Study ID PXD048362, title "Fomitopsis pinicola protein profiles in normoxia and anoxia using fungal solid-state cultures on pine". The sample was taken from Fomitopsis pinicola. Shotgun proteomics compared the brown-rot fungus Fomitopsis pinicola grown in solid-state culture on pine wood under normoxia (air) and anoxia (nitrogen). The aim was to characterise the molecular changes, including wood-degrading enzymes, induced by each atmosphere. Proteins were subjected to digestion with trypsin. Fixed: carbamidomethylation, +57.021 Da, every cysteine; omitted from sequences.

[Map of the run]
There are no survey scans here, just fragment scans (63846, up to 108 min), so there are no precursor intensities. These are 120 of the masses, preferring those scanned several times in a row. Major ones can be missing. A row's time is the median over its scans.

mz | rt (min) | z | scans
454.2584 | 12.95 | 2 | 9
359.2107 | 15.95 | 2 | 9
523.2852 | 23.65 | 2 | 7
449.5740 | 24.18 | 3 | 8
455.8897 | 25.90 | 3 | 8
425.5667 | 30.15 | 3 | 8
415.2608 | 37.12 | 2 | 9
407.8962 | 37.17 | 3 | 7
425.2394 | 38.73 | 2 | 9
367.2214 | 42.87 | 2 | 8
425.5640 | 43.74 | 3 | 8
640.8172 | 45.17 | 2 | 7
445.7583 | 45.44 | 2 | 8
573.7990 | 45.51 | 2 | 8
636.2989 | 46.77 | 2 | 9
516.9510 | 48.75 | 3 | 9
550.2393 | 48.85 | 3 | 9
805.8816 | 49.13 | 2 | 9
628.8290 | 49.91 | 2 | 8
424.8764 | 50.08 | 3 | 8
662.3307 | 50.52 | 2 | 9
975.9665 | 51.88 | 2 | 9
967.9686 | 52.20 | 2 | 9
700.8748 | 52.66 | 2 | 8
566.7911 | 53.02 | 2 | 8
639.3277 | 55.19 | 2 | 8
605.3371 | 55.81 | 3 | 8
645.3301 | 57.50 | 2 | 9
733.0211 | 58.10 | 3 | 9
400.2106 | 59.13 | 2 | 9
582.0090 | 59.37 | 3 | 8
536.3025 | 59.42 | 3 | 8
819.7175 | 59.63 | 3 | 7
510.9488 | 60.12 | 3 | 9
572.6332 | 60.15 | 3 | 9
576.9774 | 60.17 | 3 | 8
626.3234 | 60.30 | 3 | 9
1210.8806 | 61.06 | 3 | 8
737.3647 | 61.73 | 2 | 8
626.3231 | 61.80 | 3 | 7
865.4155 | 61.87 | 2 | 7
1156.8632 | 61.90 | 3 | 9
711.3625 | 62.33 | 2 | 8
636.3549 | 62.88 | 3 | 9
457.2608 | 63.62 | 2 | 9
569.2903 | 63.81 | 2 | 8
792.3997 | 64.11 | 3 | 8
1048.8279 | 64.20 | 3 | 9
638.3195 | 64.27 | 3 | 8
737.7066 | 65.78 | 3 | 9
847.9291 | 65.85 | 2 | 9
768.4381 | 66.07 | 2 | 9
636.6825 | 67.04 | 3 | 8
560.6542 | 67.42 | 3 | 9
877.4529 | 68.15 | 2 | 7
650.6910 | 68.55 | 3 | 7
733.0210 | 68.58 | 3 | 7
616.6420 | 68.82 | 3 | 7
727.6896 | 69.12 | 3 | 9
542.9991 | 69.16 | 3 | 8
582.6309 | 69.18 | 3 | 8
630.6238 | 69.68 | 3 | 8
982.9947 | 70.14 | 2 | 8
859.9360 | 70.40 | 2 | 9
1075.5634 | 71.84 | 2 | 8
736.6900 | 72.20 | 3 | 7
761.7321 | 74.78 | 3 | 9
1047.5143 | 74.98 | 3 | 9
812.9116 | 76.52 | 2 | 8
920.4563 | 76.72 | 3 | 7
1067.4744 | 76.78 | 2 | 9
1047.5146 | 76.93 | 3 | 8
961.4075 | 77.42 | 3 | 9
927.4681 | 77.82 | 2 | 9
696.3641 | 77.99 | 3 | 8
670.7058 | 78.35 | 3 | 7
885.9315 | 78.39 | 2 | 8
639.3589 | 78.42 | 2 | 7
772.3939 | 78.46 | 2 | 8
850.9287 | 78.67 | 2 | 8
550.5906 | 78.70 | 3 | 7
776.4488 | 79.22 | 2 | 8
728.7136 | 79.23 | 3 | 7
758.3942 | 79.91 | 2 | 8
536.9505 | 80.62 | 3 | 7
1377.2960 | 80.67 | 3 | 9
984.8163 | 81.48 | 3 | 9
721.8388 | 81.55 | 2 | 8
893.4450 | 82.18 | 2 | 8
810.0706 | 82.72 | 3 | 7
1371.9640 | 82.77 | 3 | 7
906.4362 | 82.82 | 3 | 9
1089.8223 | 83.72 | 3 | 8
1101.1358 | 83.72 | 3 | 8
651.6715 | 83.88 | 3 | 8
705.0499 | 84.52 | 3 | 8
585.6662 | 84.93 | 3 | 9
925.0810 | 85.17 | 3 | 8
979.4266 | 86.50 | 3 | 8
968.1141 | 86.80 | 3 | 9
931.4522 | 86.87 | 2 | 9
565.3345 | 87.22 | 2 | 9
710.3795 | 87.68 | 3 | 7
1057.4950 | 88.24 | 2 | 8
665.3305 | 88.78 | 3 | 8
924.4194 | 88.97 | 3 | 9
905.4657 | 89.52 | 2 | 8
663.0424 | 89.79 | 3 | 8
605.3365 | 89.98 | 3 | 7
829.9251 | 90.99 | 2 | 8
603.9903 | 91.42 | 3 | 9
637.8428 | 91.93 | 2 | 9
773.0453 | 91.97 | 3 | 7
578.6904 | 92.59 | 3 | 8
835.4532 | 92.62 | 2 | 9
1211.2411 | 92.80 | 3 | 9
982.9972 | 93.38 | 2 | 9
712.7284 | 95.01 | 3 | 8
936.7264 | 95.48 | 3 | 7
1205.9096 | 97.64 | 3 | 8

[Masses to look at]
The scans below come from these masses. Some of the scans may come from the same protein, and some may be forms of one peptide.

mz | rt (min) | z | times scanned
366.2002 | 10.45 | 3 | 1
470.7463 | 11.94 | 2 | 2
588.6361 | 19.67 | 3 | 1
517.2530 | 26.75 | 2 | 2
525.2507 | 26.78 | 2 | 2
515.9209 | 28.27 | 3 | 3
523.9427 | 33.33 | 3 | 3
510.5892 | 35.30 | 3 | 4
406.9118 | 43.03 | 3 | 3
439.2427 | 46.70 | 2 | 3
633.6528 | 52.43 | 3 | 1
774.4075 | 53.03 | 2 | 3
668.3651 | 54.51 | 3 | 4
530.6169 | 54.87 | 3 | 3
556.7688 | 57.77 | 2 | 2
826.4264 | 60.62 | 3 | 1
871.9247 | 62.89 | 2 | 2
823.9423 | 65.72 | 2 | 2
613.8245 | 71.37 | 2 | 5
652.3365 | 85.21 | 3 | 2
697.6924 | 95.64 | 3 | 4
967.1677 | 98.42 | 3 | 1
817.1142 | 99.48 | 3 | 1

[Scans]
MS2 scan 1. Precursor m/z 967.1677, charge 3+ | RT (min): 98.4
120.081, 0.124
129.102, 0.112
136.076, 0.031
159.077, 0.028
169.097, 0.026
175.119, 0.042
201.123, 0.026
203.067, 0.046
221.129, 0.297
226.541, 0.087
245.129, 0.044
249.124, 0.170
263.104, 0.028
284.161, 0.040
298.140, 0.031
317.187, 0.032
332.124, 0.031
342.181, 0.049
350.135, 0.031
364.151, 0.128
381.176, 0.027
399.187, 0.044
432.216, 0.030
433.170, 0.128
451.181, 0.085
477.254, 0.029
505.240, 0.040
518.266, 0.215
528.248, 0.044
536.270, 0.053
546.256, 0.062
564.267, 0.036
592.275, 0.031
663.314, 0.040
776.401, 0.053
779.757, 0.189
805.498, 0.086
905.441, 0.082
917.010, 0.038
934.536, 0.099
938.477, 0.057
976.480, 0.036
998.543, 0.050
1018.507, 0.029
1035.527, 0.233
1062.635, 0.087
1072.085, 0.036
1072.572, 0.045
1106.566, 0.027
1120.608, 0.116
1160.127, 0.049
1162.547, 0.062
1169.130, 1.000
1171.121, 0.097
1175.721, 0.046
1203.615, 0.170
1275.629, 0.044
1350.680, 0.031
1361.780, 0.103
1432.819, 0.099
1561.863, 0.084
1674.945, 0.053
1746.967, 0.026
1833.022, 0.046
Identified fragments: y8 = 938.48, y9 = 1035.53, y9++ = 518.27, y10 = 1106.57, y11 = 1203.62, y12 = 1350.68, b2 = 159.08, y1-H2O = 129.10, y9-NH3 = 1018.51, imm(F) = 120.08, imm(Y) = 136.08
Putative peptide: TGIGSATTYELVKDLFPAPPFVNYGNK, probability 90%
From: NAD-binding protein (FOMPIDRAFT_160588, S8FYR4, Fomitopsis schrenkii)

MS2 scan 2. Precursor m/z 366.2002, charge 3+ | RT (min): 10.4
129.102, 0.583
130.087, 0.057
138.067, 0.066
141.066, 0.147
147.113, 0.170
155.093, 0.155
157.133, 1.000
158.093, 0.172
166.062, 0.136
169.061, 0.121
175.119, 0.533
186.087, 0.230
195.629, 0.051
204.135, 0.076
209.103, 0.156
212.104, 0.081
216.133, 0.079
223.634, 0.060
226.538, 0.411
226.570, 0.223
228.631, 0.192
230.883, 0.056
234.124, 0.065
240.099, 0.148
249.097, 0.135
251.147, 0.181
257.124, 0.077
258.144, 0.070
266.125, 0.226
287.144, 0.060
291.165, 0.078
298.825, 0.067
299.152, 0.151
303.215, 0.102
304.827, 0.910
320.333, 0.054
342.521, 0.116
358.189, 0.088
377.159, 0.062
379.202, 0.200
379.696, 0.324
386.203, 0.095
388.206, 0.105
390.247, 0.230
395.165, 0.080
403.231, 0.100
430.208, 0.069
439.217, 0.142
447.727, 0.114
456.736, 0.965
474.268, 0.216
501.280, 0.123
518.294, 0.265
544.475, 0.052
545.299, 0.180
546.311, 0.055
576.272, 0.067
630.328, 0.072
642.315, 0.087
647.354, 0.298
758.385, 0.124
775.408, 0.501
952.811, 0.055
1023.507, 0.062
Identified fragments: y1 = 175.12, y2 = 303.22, y3 = 390.25, y3++ = 195.63, y5 = 647.35, y6 = 775.41, y6++ = 388.21, y7++ = 456.74, y7+++ = 304.83, y8+++ = 342.52, y1-NH3 = 158.09, y4-NH3 = 501.28, y4-NH3++ = 251.15, y5-NH3 = 630.33, y6-NH3 = 758.39, y6-H2O++ = 379.20, y6-NH3++ = 379.70, y7-H2O++ = 447.73, a2 = 157.13, internal-HQ = 266.13
Putative peptide: AIHQEQSKR, probability 99%
From: NAD-binding protein (FOMPIDRAFT_160588, S8FYR4, Fomitopsis schrenkii)

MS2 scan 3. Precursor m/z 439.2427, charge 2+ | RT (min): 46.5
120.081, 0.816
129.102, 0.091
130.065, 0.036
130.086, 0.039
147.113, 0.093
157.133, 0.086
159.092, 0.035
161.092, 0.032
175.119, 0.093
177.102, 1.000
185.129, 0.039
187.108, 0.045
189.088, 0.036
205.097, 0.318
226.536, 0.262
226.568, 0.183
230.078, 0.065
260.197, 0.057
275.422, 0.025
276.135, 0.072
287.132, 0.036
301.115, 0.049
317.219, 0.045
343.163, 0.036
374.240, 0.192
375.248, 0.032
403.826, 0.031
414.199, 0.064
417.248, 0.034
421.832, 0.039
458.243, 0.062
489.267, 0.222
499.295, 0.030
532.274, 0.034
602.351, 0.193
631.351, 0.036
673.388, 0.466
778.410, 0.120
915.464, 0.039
Identified fragments: y1 = 147.11, y2 = 260.20, y3 = 317.22, y4 = 374.24, y5 = 489.27, y6 = 602.35, y7 = 673.39, b2 = 205.10, b3 = 276.14, y1-H2O = 129.10, y1-NH3 = 130.09, a2 = 177.10, internal-AI-CO = 157.13, internal-AI = 185.13, internal-DGG = 230.08, internal-IDGG = 343.16, imm(F) = 120.08
Putative peptide: GFAIDGGLK, probability 99%
From: NAD-binding protein (FOMPIDRAFT_160588, S8FYR4, Fomitopsis schrenkii)
Likely interfering peptide: TSTLHFVDIER (3+, m/z 439.90): y1 = 175.12, b2 = 189.09, y3 = 417.25, y4 = 532.27, y6 = 778.41, y7 = 915.46

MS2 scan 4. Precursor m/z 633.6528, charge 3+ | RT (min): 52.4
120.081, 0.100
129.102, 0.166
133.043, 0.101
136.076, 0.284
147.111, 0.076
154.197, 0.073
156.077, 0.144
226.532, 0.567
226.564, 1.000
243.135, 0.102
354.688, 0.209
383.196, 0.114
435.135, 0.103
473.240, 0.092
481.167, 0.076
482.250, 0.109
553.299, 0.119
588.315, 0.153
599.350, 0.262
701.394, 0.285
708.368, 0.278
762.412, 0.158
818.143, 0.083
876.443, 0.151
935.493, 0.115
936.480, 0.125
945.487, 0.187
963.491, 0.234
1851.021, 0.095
Identified fragments: y1 = 156.08, y7 = 708.37, y7++ = 354.69, b5 = 599.35, b6 = 762.41, b8 = 963.49, b8++ = 482.25, b8-H2O = 945.49, b8-H2O++ = 473.24, a8 = 935.49, internal-PAVDVA = 553.30, imm(Y) = 136.08
Putative peptide: RLVTEYNSPMPAVDVAH, probability 90%
From: NAD-binding protein (FOMPIDRAFT_160588, S8FYR4, Fomitopsis schrenkii)

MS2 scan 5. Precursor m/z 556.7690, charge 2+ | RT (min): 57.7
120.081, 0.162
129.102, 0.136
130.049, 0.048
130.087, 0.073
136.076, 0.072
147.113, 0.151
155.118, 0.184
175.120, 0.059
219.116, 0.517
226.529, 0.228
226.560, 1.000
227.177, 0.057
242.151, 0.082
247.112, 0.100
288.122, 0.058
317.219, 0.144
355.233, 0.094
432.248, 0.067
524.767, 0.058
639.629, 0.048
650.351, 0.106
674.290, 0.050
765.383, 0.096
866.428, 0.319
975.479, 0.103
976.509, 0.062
Identified fragments: y1 = 147.11, y3 = 317.22, y4 = 432.25, y6 = 650.35, y7 = 765.38, y8 = 866.43, b2 = 247.11, y1-H2O = 129.10, y1-NH3 = 130.09, a2 = 219.12, internal-TDA = 288.12, imm(F) = 120.08
Putative peptide: M[Oxidation]VTDAFDGLK, probability 99%
From: NAD-binding protein (FOMPIDRAFT_160588, S8FYR4, Fomitopsis schrenkii)

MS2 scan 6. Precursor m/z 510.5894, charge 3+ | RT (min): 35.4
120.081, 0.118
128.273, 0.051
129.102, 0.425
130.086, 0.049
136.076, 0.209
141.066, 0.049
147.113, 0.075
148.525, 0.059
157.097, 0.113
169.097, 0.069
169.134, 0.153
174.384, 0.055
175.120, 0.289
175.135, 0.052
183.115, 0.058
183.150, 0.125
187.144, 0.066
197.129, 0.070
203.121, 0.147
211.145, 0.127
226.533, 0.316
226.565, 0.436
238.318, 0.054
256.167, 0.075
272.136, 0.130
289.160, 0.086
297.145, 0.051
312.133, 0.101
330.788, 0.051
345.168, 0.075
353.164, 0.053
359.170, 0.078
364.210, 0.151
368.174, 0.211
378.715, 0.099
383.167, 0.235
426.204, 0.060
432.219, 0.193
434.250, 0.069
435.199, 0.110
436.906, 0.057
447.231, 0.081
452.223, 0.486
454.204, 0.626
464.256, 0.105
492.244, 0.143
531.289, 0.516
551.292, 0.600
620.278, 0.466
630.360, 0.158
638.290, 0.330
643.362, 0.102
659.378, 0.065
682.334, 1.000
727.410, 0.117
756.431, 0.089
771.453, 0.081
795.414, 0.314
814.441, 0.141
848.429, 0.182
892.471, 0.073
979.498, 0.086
Identified fragments: y1 = 175.12, y2 = 289.16, y3 = 452.22, y4 = 551.29, y5 = 682.33, y6 = 795.41, y7 = 892.47, y8 = 979.50, b3 = 312.13, b4 = 383.17, b5 = 454.20, b7 = 638.29, b8++ = 368.17, b9 = 848.43, y2-NH3 = 272.14, y3-NH3 = 435.20, b7-H2O = 620.28, b8-H2O++ = 359.17, internal-AP = 169.10, internal-PL-CO = 183.15, internal-PL = 211.15, imm(Y) = 136.08
Putative peptide: SSHAAPSPLMVYNR, probability 99%
From: NAD-binding protein (FOMPIDRAFT_160588, S8FYR4, Fomitopsis schrenkii)

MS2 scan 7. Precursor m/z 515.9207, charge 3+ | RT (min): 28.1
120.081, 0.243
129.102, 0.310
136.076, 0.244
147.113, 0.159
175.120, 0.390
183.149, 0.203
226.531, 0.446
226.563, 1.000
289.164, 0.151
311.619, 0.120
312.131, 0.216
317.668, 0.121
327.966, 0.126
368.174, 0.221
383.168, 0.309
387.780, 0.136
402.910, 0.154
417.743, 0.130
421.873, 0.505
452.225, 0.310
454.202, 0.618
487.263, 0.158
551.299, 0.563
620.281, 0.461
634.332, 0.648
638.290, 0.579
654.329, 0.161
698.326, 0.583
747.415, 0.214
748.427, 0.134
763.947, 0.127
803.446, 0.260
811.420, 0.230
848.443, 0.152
Relative to scan 6, this peptide measures about 15.99 Da heavier. Recurring here: scan 6's b5, b7, b8++, b9, y1, y2, y3 and y4. Moved by the same mass: scan 6's y5 to 698.33, y6 to 811.42.
Identified fragments: y1 = 175.12, y2 = 289.16, y3 = 452.23, y4 = 551.30, y5 = 698.33, y6 = 811.42, b3 = 312.13, b4 = 383.17, b5 = 454.20, b7 = 638.29, b8++ = 368.17, b9 = 848.44, y5-CH4SO = 634.33, y6-CH4SO = 747.42, b7-H2O = 620.28, imm(Y) = 136.08
Putative peptide: SSHAAPSPLM[Oxidation]VYNR, probability 99%
From: NAD-binding protein (FOMPIDRAFT_160588, S8FYR4, Fomitopsis schrenkii)

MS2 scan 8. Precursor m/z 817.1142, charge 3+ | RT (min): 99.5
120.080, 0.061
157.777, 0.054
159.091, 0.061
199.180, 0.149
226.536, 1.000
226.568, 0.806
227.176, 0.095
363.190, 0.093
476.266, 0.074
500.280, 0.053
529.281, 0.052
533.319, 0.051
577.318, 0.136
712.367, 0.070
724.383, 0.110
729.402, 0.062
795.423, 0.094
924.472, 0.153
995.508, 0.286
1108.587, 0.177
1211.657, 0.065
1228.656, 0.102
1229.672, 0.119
Identified fragments: y3 = 363.19, y4 = 476.27, y5 = 577.32, y6 = 724.38, y7 = 795.42, y8 = 924.47, y9 = 995.51, y10 = 1108.59, b2 = 227.18, b7 = 729.40, b12 = 1228.66, b7-NH3 = 712.37, b12-NH3 = 1211.66, a2 = 199.18, imm(F) = 120.08
Putative peptide: LIGNSMILGSLEILAEAFTLSEK, probability 99%
From: NAD-binding protein (FOMPIDRAFT_160588, S8FYR4, Fomitopsis schrenkii)

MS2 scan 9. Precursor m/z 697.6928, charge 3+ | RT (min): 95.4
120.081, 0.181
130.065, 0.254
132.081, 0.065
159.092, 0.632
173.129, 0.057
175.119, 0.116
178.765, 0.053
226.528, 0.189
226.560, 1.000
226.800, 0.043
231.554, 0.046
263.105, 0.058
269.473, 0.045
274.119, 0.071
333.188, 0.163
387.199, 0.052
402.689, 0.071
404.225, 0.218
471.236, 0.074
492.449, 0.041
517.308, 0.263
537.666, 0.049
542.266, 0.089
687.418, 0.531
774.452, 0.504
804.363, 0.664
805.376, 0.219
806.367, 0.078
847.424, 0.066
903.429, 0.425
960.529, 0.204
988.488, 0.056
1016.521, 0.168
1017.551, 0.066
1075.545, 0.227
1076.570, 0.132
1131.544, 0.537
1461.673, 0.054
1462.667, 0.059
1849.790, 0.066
Identified fragments: y1 = 175.12, y3 = 333.19, y4 = 404.23, y5 = 517.31, y7 = 687.42, y8 = 774.45, y9 = 960.53, y10 = 1075.55, b4 = 471.24, b5 = 542.27, b7 = 804.36, b7++ = 402.69, b8 = 903.43, b9 = 1016.52, b10 = 1131.54, b13 = 1461.67, y4-NH3 = 387.20, internal-FD = 263.11, internal-WS = 274.12, imm(F) = 120.08, imm(W) = 159.09, b13 iso1 = 1462.67
Putative peptide: RGEQAFDVLDWSGLIAGTR, probability 99%
From: NAD-binding protein (FOMPIDRAFT_160588, S8FYR4, Fomitopsis schrenkii)

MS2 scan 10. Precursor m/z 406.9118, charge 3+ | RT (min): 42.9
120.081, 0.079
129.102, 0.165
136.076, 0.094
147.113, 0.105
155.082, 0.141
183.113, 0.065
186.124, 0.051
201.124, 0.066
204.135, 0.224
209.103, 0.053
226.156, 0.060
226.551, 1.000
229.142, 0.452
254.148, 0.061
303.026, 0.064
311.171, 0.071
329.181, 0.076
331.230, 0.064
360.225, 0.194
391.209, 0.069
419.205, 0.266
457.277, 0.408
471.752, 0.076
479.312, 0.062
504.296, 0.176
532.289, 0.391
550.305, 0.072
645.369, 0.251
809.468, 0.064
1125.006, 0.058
Identified fragments: y1 = 147.11, y2 = 204.14, y4 = 360.23, y5 = 457.28, y5++ = 229.14, b5 = 550.31, y1-H2O = 129.10, y2-H2O = 186.12, b4-H2O = 419.21, b5-H2O = 532.29, b6-H2O = 645.37, a2 = 201.12, internal-PG = 155.08, internal-AH = 209.10, internal-VPG = 254.15, internal-PGVG = 311.17
Putative peptide: EVAHILVPGVGK, probability 90%
From: NAD-binding protein (FOMPIDRAFT_160588, S8FYR4, Fomitopsis schrenkii)

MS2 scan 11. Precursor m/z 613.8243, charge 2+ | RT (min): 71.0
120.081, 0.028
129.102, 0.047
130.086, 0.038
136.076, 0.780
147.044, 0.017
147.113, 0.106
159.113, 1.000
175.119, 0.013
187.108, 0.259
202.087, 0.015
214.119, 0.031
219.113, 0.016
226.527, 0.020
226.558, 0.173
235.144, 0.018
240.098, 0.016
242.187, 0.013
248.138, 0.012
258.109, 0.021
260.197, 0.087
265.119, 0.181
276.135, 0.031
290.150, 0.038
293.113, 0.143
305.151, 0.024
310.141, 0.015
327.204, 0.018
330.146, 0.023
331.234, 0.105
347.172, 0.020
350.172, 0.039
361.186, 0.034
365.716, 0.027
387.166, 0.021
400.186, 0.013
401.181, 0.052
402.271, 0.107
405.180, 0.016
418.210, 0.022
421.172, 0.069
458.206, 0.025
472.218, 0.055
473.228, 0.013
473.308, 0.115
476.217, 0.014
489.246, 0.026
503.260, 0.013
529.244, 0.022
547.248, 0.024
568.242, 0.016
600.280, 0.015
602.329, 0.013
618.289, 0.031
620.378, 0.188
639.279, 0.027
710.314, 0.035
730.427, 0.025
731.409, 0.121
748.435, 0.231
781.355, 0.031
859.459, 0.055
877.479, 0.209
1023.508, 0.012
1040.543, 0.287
Identified fragments: y1 = 147.11, y2 = 260.20, y3 = 331.23, y4 = 402.27, y5 = 473.31, y6 = 620.38, y7 = 748.44, y8 = 877.48, y9 = 1040.54, b2 = 187.11, b3 = 350.17, y1-H2O = 129.10, y1-NH3 = 130.09, y2-H2O = 242.19, y7-NH3 = 731.41, y8-H2O = 859.46, y9-NH3 = 1023.51, a2 = 159.11, internal-AAA = 214.12, internal-FA = 219.11, internal-EQ-H2O = 240.10, internal-QF-CO = 248.14, internal-EQ = 258.11, internal-YE-CO = 265.12, internal-QF = 276.14, internal-FAA = 290.15, internal-YE = 293.11, internal-AAAL = 327.20, internal-QFA = 347.17, internal-FAAA = 361.19, internal-QFAA = 418.21, internal-YEQ = 421.17, internal-EQFA = 476.22, internal-YEQF = 568.24, imm(F) = 120.08, imm(Y) = 136.08
Putative peptide: SVYEQFAAALK, probability 99%
From: NAD-binding protein (FOMPIDRAFT_160588, S8FYR4, Fomitopsis schrenkii)

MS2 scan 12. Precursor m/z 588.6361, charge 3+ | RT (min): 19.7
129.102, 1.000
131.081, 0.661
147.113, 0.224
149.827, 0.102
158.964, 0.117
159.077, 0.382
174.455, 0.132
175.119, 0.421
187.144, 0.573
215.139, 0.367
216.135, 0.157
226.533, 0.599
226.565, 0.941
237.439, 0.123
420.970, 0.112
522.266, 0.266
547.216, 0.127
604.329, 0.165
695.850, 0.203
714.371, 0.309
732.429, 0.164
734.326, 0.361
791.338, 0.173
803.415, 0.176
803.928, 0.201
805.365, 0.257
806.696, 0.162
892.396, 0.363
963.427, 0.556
Identified fragments: y1 = 147.11, y6 = 604.33, y7 = 732.43, y12++ = 695.85, y14++ = 803.42, b2 = 159.08, b7 = 791.34, y1-H2O = 129.10, y2-H2O = 216.14, a2 = 131.08
Putative peptide: SASKCEQLQKELGASK, probability 90%
From: NAD-binding protein (FOMPIDRAFT_160588, S8FYR4, Fomitopsis schrenkii)
Likely interfering peptide: TLASAGADGCVR (2+, m/z 589.29): y1 = 175.12, b2 = 215.14, y7 = 734.33, y8 = 805.37, y9 = 892.40, y10 = 963.43

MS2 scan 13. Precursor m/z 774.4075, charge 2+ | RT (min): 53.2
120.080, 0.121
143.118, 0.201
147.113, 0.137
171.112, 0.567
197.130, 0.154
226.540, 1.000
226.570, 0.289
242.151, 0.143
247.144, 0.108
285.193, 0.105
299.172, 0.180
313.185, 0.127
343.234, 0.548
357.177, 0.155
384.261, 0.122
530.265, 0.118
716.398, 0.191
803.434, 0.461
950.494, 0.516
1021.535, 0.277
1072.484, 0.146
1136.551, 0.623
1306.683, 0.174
Identified fragments: y1 = 147.11, y3 = 343.23, y7 = 716.40, y8 = 803.43, y9 = 950.49, y10 = 1021.54, y11 = 1136.55, y13 = 1306.68, b2 = 171.11, b3 = 242.15, b4 = 299.17, a2 = 143.12, internal-PV = 197.13, internal-AAGL = 313.19, internal-AGLD = 357.18, imm(F) = 120.08
Putative peptide: VAAGLDAFSSSAQPVK, probability 99%
From: NAD-binding protein (FOMPIDRAFT_160588, S8FYR4, Fomitopsis schrenkii)

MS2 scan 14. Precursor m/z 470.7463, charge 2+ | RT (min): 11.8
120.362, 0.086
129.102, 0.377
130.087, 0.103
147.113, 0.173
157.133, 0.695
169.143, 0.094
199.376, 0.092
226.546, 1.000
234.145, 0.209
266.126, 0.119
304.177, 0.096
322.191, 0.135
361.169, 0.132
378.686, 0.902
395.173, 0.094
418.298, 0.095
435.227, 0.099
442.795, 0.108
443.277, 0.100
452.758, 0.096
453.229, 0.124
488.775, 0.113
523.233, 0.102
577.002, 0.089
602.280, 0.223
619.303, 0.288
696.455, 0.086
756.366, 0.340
Against scan 2, this peptide measures about 156.10 Da lighter. Shifted by that mass, divided by the ion's charge: that scan's y2 to 147.11 (y1 here), y3 to 234.15 (y2 here), y6 to 619.30 (y5 here), y7++ to 378.69 (y6++ here).
Identified fragments: y1 = 147.11, y2 = 234.15, y5 = 619.30, y6 = 756.37, y6++ = 378.69, y7++ = 435.23, b3 = 322.19, y1-H2O = 129.10, y1-NH3 = 130.09, y5-NH3 = 602.28, b3-H2O = 304.18, a2 = 157.13, internal-HQ = 266.13
Putative peptide: AIHQEQSK, probability 99%
From: NAD-binding protein (FOMPIDRAFT_160588, S8FYR4, Fomitopsis schrenkii)

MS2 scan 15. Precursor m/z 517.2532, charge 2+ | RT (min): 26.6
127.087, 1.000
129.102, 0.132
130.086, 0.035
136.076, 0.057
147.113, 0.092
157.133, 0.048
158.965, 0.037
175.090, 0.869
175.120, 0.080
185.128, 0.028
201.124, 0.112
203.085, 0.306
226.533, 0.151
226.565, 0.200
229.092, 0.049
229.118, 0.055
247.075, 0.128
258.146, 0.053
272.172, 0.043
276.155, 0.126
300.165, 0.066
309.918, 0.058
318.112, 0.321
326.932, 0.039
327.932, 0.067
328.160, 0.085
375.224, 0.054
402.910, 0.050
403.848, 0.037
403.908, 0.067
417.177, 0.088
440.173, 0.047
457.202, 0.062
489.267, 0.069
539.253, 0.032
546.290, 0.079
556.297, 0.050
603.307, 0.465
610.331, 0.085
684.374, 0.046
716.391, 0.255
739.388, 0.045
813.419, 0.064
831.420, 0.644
Identified fragments: y1 = 147.11, y2 = 276.16, y3 = 375.22, y4 = 489.27, y5 = 546.29, y6 = 603.31, y7 = 716.39, y8 = 831.42, b2 = 203.09, b3 = 318.11, y1-H2O = 129.10, y1-NH3 = 130.09, y2-H2O = 258.15, a2 = 175.09, internal-DL-CO = 201.12, internal-GGN = 229.09, internal-DL = 229.12, internal-MD = 247.08, internal-GGNV = 328.16, internal-MDLG = 417.18
Putative peptide: AMDLGGNVEK, probability 99%
From: NAD-binding protein (FOMPIDRAFT_160588, S8FYR4, Fomitopsis schrenkii)

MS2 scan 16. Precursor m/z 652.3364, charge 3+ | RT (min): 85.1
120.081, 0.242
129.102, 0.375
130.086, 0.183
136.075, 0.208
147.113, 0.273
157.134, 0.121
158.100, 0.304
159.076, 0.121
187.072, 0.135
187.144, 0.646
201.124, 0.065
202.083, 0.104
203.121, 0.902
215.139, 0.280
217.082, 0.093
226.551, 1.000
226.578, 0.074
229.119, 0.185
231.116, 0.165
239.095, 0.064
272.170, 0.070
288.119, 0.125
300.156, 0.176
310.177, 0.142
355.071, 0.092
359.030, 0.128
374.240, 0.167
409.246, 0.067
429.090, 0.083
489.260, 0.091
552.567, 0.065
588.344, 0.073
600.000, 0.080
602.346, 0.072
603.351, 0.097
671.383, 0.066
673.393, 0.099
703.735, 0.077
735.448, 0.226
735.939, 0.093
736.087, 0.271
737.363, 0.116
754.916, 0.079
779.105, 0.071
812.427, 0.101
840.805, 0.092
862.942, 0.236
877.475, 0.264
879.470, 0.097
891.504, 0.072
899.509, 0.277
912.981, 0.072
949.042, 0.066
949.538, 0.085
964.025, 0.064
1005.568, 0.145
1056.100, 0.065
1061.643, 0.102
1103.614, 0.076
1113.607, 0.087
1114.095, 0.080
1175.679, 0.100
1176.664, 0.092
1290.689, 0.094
Relative to scan 3, the neutral mass is about 1077.52 Da heavier. The peaks in common include scan 3's y1, y4, y5, y6 and y7.
Identified fragments: y1 = 147.11, y4 = 374.24, y5 = 489.26, y6 = 602.35, y7 = 673.39, y9 = 877.48, y10 = 1005.57, y12 = 1175.68, y12++ = 588.34, y13 = 1290.69, y15++ = 754.92, y16++ = 812.43, y17++ = 862.94, b2 = 231.12, y1-H2O = 129.10, y1-NH3 = 130.09, a2 = 203.12, internal-TDA = 288.12, internal-AID = 300.16, imm(F) = 120.08
Putative peptide: MVTDAFDGLKGFAIDGGLK, probability 99%
From: NAD-binding protein (FOMPIDRAFT_160588, S8FYR4, Fomitopsis schrenkii)

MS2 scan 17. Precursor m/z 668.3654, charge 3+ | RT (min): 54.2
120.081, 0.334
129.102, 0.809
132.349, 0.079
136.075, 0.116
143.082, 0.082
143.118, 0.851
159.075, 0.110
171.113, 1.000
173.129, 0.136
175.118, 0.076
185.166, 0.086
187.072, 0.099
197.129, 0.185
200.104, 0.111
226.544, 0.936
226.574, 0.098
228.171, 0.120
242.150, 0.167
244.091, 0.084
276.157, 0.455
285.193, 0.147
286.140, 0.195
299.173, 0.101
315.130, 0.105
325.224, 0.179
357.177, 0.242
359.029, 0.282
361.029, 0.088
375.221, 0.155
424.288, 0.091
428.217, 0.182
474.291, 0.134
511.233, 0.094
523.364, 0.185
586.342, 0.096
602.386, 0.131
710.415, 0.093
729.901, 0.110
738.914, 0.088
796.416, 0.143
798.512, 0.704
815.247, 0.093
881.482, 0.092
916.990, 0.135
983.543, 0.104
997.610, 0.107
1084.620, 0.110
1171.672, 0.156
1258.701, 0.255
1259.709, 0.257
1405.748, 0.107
Compared with scan 13, this peptide measures about 455.27 Da heavier. Shared peaks include scan 13's b2, b3 and b4. Moved by the same mass: that scan's y1 to 602.39 (y5 here), y3 to 798.51 (y7 here), y7 to 1171.67 (y11 here), y8 to 1258.70 (y12 here), y9 to 1405.75 (y13 here).
Identified fragments: y2 = 276.16, y3 = 375.22, y4 = 474.29, y5 = 602.39, y7 = 798.51, y9 = 997.61, y10 = 1084.62, y11 = 1171.67, y11++ = 586.34, y12 = 1258.70, y13 = 1405.75, y14++ = 738.91, y15++ = 796.42, y17++ = 881.48, y18++ = 916.99, b2 = 171.11, b3 = 242.15, b4 = 299.17, y14-H2O++ = 729.90, a2 = 143.12, internal-AA = 143.08, internal-SA = 159.08, internal-DA = 187.07, internal-PV = 197.13, internal-AQ = 200.10, internal-VK = 228.17, internal-GLD = 286.14, internal-PVK = 325.22, internal-AGLD = 357.18, internal-PVKVV = 523.36, imm(F) = 120.08, y12 iso1 = 1259.71
Putative peptide: VAAGLDAFSSSAQPVKVVKE, probability 99%
From: NAD-binding protein (FOMPIDRAFT_160588, S8FYR4, Fomitopsis schrenkii)

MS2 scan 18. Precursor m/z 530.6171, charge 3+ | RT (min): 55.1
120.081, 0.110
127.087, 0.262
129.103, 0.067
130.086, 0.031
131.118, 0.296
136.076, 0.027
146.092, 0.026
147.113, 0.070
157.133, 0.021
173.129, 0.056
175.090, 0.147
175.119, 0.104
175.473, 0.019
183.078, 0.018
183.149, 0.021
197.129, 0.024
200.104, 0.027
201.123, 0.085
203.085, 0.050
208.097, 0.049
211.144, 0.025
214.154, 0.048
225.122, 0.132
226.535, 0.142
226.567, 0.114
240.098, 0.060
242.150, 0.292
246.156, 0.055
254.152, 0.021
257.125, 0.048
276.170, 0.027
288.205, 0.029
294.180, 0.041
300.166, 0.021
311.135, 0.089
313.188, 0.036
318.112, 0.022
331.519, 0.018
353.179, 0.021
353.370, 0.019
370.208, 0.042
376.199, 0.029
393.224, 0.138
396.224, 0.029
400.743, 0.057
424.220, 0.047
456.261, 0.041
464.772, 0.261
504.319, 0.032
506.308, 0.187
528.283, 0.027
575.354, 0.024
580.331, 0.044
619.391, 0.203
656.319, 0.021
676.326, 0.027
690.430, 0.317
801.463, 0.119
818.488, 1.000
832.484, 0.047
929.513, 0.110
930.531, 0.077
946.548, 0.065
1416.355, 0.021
Compared with scan 15, this peptide measures about 556.34 Da heavier. Recurring here: that scan's b2, b3 and y1. Shifted by that mass: that scan's y2 to 832.48 (y7 here).
Identified fragments: y1 = 147.11, y2 = 294.18, y4 = 504.32, y5 = 575.35, y7 = 832.48, y11++ = 580.33, b2 = 203.09, b3 = 318.11, y1-H2O = 129.10, y1-NH3 = 130.09, y2-H2O = 276.17, a2 = 175.09, imm(F) = 120.08
Putative peptide: AMDLGGNVEKAPIFK, probability 90%
From: NAD-binding protein (FOMPIDRAFT_160588, S8FYR4, Fomitopsis schrenkii)
Likely interfering peptide: IQQALLFAR (2+, m/z 530.32): y1 = 175.12, b2 = 242.15, y2 = 246.16, b3 = 370.21, y3 = 393.22, y4 = 506.31, y5 = 619.39, y6 = 690.43, y7 = 818.49, y8 = 946.55

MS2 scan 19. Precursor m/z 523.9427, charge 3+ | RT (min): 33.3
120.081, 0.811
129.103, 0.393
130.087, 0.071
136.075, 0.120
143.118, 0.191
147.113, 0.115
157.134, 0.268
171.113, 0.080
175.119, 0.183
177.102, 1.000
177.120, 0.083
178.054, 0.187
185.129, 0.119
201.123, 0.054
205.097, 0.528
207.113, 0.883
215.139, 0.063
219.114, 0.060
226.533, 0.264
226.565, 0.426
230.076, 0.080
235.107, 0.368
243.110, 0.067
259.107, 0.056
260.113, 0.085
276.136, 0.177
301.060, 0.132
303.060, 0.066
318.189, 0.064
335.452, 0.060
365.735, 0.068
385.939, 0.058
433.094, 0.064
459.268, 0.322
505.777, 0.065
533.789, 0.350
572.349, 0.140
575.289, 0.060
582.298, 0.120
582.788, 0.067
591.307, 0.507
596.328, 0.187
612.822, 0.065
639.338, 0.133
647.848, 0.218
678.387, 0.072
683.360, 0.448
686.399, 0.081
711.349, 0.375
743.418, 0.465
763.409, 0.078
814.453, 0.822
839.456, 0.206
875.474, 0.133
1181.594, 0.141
Relative to scan 3, this peptide measures about 692.34 Da heavier. The peaks in common include that scan's b2 and b3. Moved by the same mass: that scan's y1 to 839.46 (y7 here), y5 to 1181.59 (y11 here).
Identified fragments: y1 = 175.12, y5 = 596.33, y6 = 711.35, y7 = 839.46, y10++ = 533.79, y11 = 1181.59, y11++ = 591.31, y12++ = 647.85, y13++ = 683.36, b2 = 205.10, b3 = 276.14, y11-H2O++ = 582.30, y11-NH3++ = 582.79, y12-NH3++ = 639.34, a2 = 177.10, internal-GL-CO = 143.12, internal-AI-CO = 157.13, internal-GL = 171.11, internal-AI = 185.13, internal-FA = 219.11, internal-DGG = 230.08, imm(F) = 120.08
Putative peptide: GFAIDGGLKDANHVR, probability 99%
From: NAD-binding protein (FOMPIDRAFT_160588, S8FYR4, Fomitopsis schrenkii)

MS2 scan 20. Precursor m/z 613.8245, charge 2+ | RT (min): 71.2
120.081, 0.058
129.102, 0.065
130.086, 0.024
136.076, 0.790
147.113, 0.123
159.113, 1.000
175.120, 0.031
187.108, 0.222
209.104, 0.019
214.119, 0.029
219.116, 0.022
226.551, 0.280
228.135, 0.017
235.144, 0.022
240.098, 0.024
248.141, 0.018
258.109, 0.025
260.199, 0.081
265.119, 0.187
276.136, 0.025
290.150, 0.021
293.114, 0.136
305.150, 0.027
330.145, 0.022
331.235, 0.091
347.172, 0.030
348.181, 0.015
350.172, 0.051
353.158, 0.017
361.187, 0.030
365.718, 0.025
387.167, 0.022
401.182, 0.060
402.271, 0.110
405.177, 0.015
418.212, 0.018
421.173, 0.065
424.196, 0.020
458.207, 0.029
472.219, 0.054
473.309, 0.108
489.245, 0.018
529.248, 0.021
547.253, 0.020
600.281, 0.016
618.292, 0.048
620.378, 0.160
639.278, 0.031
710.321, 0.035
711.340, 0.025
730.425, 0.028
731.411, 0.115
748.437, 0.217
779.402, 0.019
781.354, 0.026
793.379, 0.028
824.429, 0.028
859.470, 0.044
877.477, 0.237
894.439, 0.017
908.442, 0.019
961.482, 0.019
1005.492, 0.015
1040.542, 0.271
Same precursor as scan 11 and at about the same time. Recurring here: scan 11's y2, y3, y4, y5, y6, y7, y8 and y9.
Identified fragments: y1 = 147.11, y2 = 260.20, y3 = 331.24, y4 = 402.27, y5 = 473.31, y6 = 620.38, y7 = 748.44, y8 = 877.48, y9 = 1040.54, b2 = 187.11, b3 = 350.17, y1-H2O = 129.10, y1-NH3 = 130.09, y7-NH3 = 731.41, y8-H2O = 859.47, a2 = 159.11, internal-AAA = 214.12, internal-EQ-H2O = 240.10, internal-QF-CO = 248.14, internal-EQ = 258.11, internal-YE-CO = 265.12, internal-QF = 276.14, internal-FAA = 290.15, internal-YE = 293.11, internal-QFA = 347.17, internal-FAAA = 361.19, internal-EQF-H2O = 387.17, internal-EQF = 405.18, internal-QFAA = 418.21, internal-YEQ = 421.17, imm(F) = 120.08, imm(Y) = 136.08
Putative peptide: SVYEQFAAALK, probability 99%
From: NAD-binding protein (FOMPIDRAFT_160588, S8FYR4, Fomitopsis schrenkii)

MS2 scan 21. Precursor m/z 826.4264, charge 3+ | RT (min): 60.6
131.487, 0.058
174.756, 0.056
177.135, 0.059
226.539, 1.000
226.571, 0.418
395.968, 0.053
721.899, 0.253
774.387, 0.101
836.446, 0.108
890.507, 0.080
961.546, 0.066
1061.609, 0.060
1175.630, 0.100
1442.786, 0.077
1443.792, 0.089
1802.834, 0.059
Identified fragments: y8 = 890.51, y9 = 961.55, y11 = 1175.63, y14 = 1442.79, y14++ = 721.90, y14 iso1 = 1443.79
Putative peptide: LVTEYNSPMPAVDVAHGHLLSAR, probability 60%
From: NAD-binding protein (FOMPIDRAFT_160588, S8FYR4, Fomitopsis schrenkii), if the peptide is right

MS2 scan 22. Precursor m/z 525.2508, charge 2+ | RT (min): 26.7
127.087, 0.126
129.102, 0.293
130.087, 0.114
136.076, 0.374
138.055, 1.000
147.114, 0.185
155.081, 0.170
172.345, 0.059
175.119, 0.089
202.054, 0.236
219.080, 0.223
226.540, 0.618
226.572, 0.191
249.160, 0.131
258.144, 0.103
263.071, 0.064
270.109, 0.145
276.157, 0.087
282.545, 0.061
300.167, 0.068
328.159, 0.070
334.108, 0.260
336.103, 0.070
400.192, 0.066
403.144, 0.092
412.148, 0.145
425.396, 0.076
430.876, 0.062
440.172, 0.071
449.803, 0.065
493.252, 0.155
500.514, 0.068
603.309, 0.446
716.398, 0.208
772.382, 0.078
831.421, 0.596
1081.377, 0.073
Against scan 15, the neutral mass is about 16.00 Da heavier. Shared peaks include that scan's y1, y2, y6, y7 and y8. Shifted by that mass: scan 15's b2 to 219.08, b3 to 334.11.
Identified fragments: y1 = 147.11, y2 = 276.16, y6 = 603.31, y7 = 716.40, y8 = 831.42, b2 = 219.08, b3 = 334.11, y1-H2O = 129.10, y1-NH3 = 130.09, y2-H2O = 258.14, b2-CH4SO = 155.08, b3-CH4SO = 270.11, parent-CH4SO++ = 493.25
Putative peptide: AM[Oxidation]DLGGNVEK, probability 99%
From: NAD-binding protein (FOMPIDRAFT_160588, S8FYR4, Fomitopsis schrenkii)

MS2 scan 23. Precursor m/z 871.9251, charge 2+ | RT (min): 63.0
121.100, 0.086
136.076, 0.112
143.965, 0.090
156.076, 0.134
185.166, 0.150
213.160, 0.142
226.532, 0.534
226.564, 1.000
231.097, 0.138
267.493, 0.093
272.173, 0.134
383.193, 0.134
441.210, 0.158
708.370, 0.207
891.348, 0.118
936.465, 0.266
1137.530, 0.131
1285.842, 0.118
Identified fragments: y1 = 156.08, y4 = 441.21, y7 = 708.37, y9 = 936.47, y11 = 1137.53, b2 = 213.16, a2 = 185.17, internal-PAVD = 383.19, imm(Y) = 136.08
Putative peptide: LVTEYNSPMPAVDVAH, probability 90%
From: NAD-binding protein (FOMPIDRAFT_160588, S8FYR4, Fomitopsis schrenkii)

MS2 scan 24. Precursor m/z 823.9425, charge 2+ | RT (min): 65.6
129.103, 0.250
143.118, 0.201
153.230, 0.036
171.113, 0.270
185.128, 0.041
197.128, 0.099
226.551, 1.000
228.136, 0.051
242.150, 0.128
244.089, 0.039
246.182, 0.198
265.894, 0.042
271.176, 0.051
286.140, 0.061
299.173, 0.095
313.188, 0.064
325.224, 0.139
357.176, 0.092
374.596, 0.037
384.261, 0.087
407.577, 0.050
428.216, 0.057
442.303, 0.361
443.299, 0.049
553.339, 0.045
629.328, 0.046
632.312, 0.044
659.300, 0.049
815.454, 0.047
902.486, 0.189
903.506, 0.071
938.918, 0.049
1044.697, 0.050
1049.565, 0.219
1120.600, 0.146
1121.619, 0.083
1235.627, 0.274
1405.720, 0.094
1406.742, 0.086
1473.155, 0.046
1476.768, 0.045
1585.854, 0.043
Against scan 13, the neutral mass is about 99.07 Da heavier. The peaks in common include that scan's b2, b3 and b4. Shifted by that mass: that scan's y1 to 246.18 (y2 here), y3 to 442.30 (y4 here), y7 to 815.45 (y8 here), y8 to 902.49 (y9 here), y9 to 1049.57 (y10 here).
Identified fragments: y2 = 246.18, y4 = 442.30, y8 = 815.45, y9 = 902.49, y10 = 1049.57, y11 = 1120.60, y12 = 1235.63, y14 = 1405.72, y15 = 1476.77, b2 = 171.11, b3 = 242.15, b4 = 299.17, y5-NH3 = 553.34, a2 = 143.12, a4 = 271.18, internal-PV = 197.13, internal-GLD = 286.14, internal-AAGL = 313.19, internal-PVK = 325.22, internal-AGLD = 357.18
Putative peptide: VAAGLDAFSSSAQPVKV, probability 99%
From: NAD-binding protein (FOMPIDRAFT_160588, S8FYR4, Fomitopsis schrenkii)

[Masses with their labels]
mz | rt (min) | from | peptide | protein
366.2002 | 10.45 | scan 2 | AIHQEQSKR | NAD-binding protein (S8FYR4)
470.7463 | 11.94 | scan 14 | AIHQEQSK | NAD-binding protein (S8FYR4)
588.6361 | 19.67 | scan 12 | SASKCEQLQKELGASK | NAD-binding protein (S8FYR4)
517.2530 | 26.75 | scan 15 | AMDLGGNVEK | NAD-binding protein (S8FYR4)
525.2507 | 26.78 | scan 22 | AM[Oxidation]DLGGNVEK | NAD-binding protein (S8FYR4)
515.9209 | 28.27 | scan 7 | SSHAAPSPLM[Oxidation]VYNR | NAD-binding protein (S8FYR4)
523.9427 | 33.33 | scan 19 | GFAIDGGLKDANHVR | NAD-binding protein (S8FYR4)
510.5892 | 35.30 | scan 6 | SSHAAPSPLMVYNR | NAD-binding protein (S8FYR4)
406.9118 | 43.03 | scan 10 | EVAHILVPGVGK | NAD-binding protein (S8FYR4)
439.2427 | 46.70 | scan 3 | GFAIDGGLK | NAD-binding protein (S8FYR4)
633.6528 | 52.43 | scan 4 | RLVTEYNSPMPAVDVAH | NAD-binding protein (S8FYR4)
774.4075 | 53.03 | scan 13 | VAAGLDAFSSSAQPVK | NAD-binding protein (S8FYR4)
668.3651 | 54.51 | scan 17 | VAAGLDAFSSSAQPVKVVKE | NAD-binding protein (S8FYR4)
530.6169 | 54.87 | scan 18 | AMDLGGNVEKAPIFK | NAD-binding protein (S8FYR4)
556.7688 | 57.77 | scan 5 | M[Oxidation]VTDAFDGLK | NAD-binding protein (S8FYR4)
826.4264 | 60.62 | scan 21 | LVTEYNSPMPAVDVAHGHLLSAR (uncertain) | NAD-binding protein (S8FYR4), if the peptide is right
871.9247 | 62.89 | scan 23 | LVTEYNSPMPAVDVAH | NAD-binding protein (S8FYR4)
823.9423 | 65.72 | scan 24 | VAAGLDAFSSSAQPVKV | NAD-binding protein (S8FYR4)
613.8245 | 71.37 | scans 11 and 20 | SVYEQFAAALK | NAD-binding protein (S8FYR4)
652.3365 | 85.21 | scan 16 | MVTDAFDGLKGFAIDGGLK | NAD-binding protein (S8FYR4)
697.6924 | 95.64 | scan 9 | RGEQAFDVLDWSGLIAGTR | NAD-binding protein (S8FYR4)
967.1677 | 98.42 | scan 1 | TGIGSATTYELVKDLFPAPPFVNYGNK | NAD-binding protein (S8FYR4)
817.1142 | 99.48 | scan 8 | LIGNSMILGSLEILAEAFTLSEK | NAD-binding protein (S8FYR4)

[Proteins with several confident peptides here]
- Scans 1, 2, 3, 4, 5, 6, 7, 8, 9, 10, 11, 12, 13, 14, 15, 16, 17, 18, 19, 20, 22, 23 and 24: 20 peptides of NAD-binding protein (FOMPIDRAFT_160588, S8FYR4, Fomitopsis schrenkii). These scans cover residues 48-77, 106-116, 182-193, 195-301 and 309-355 of its 355 residues. Scan 21 may belong here too.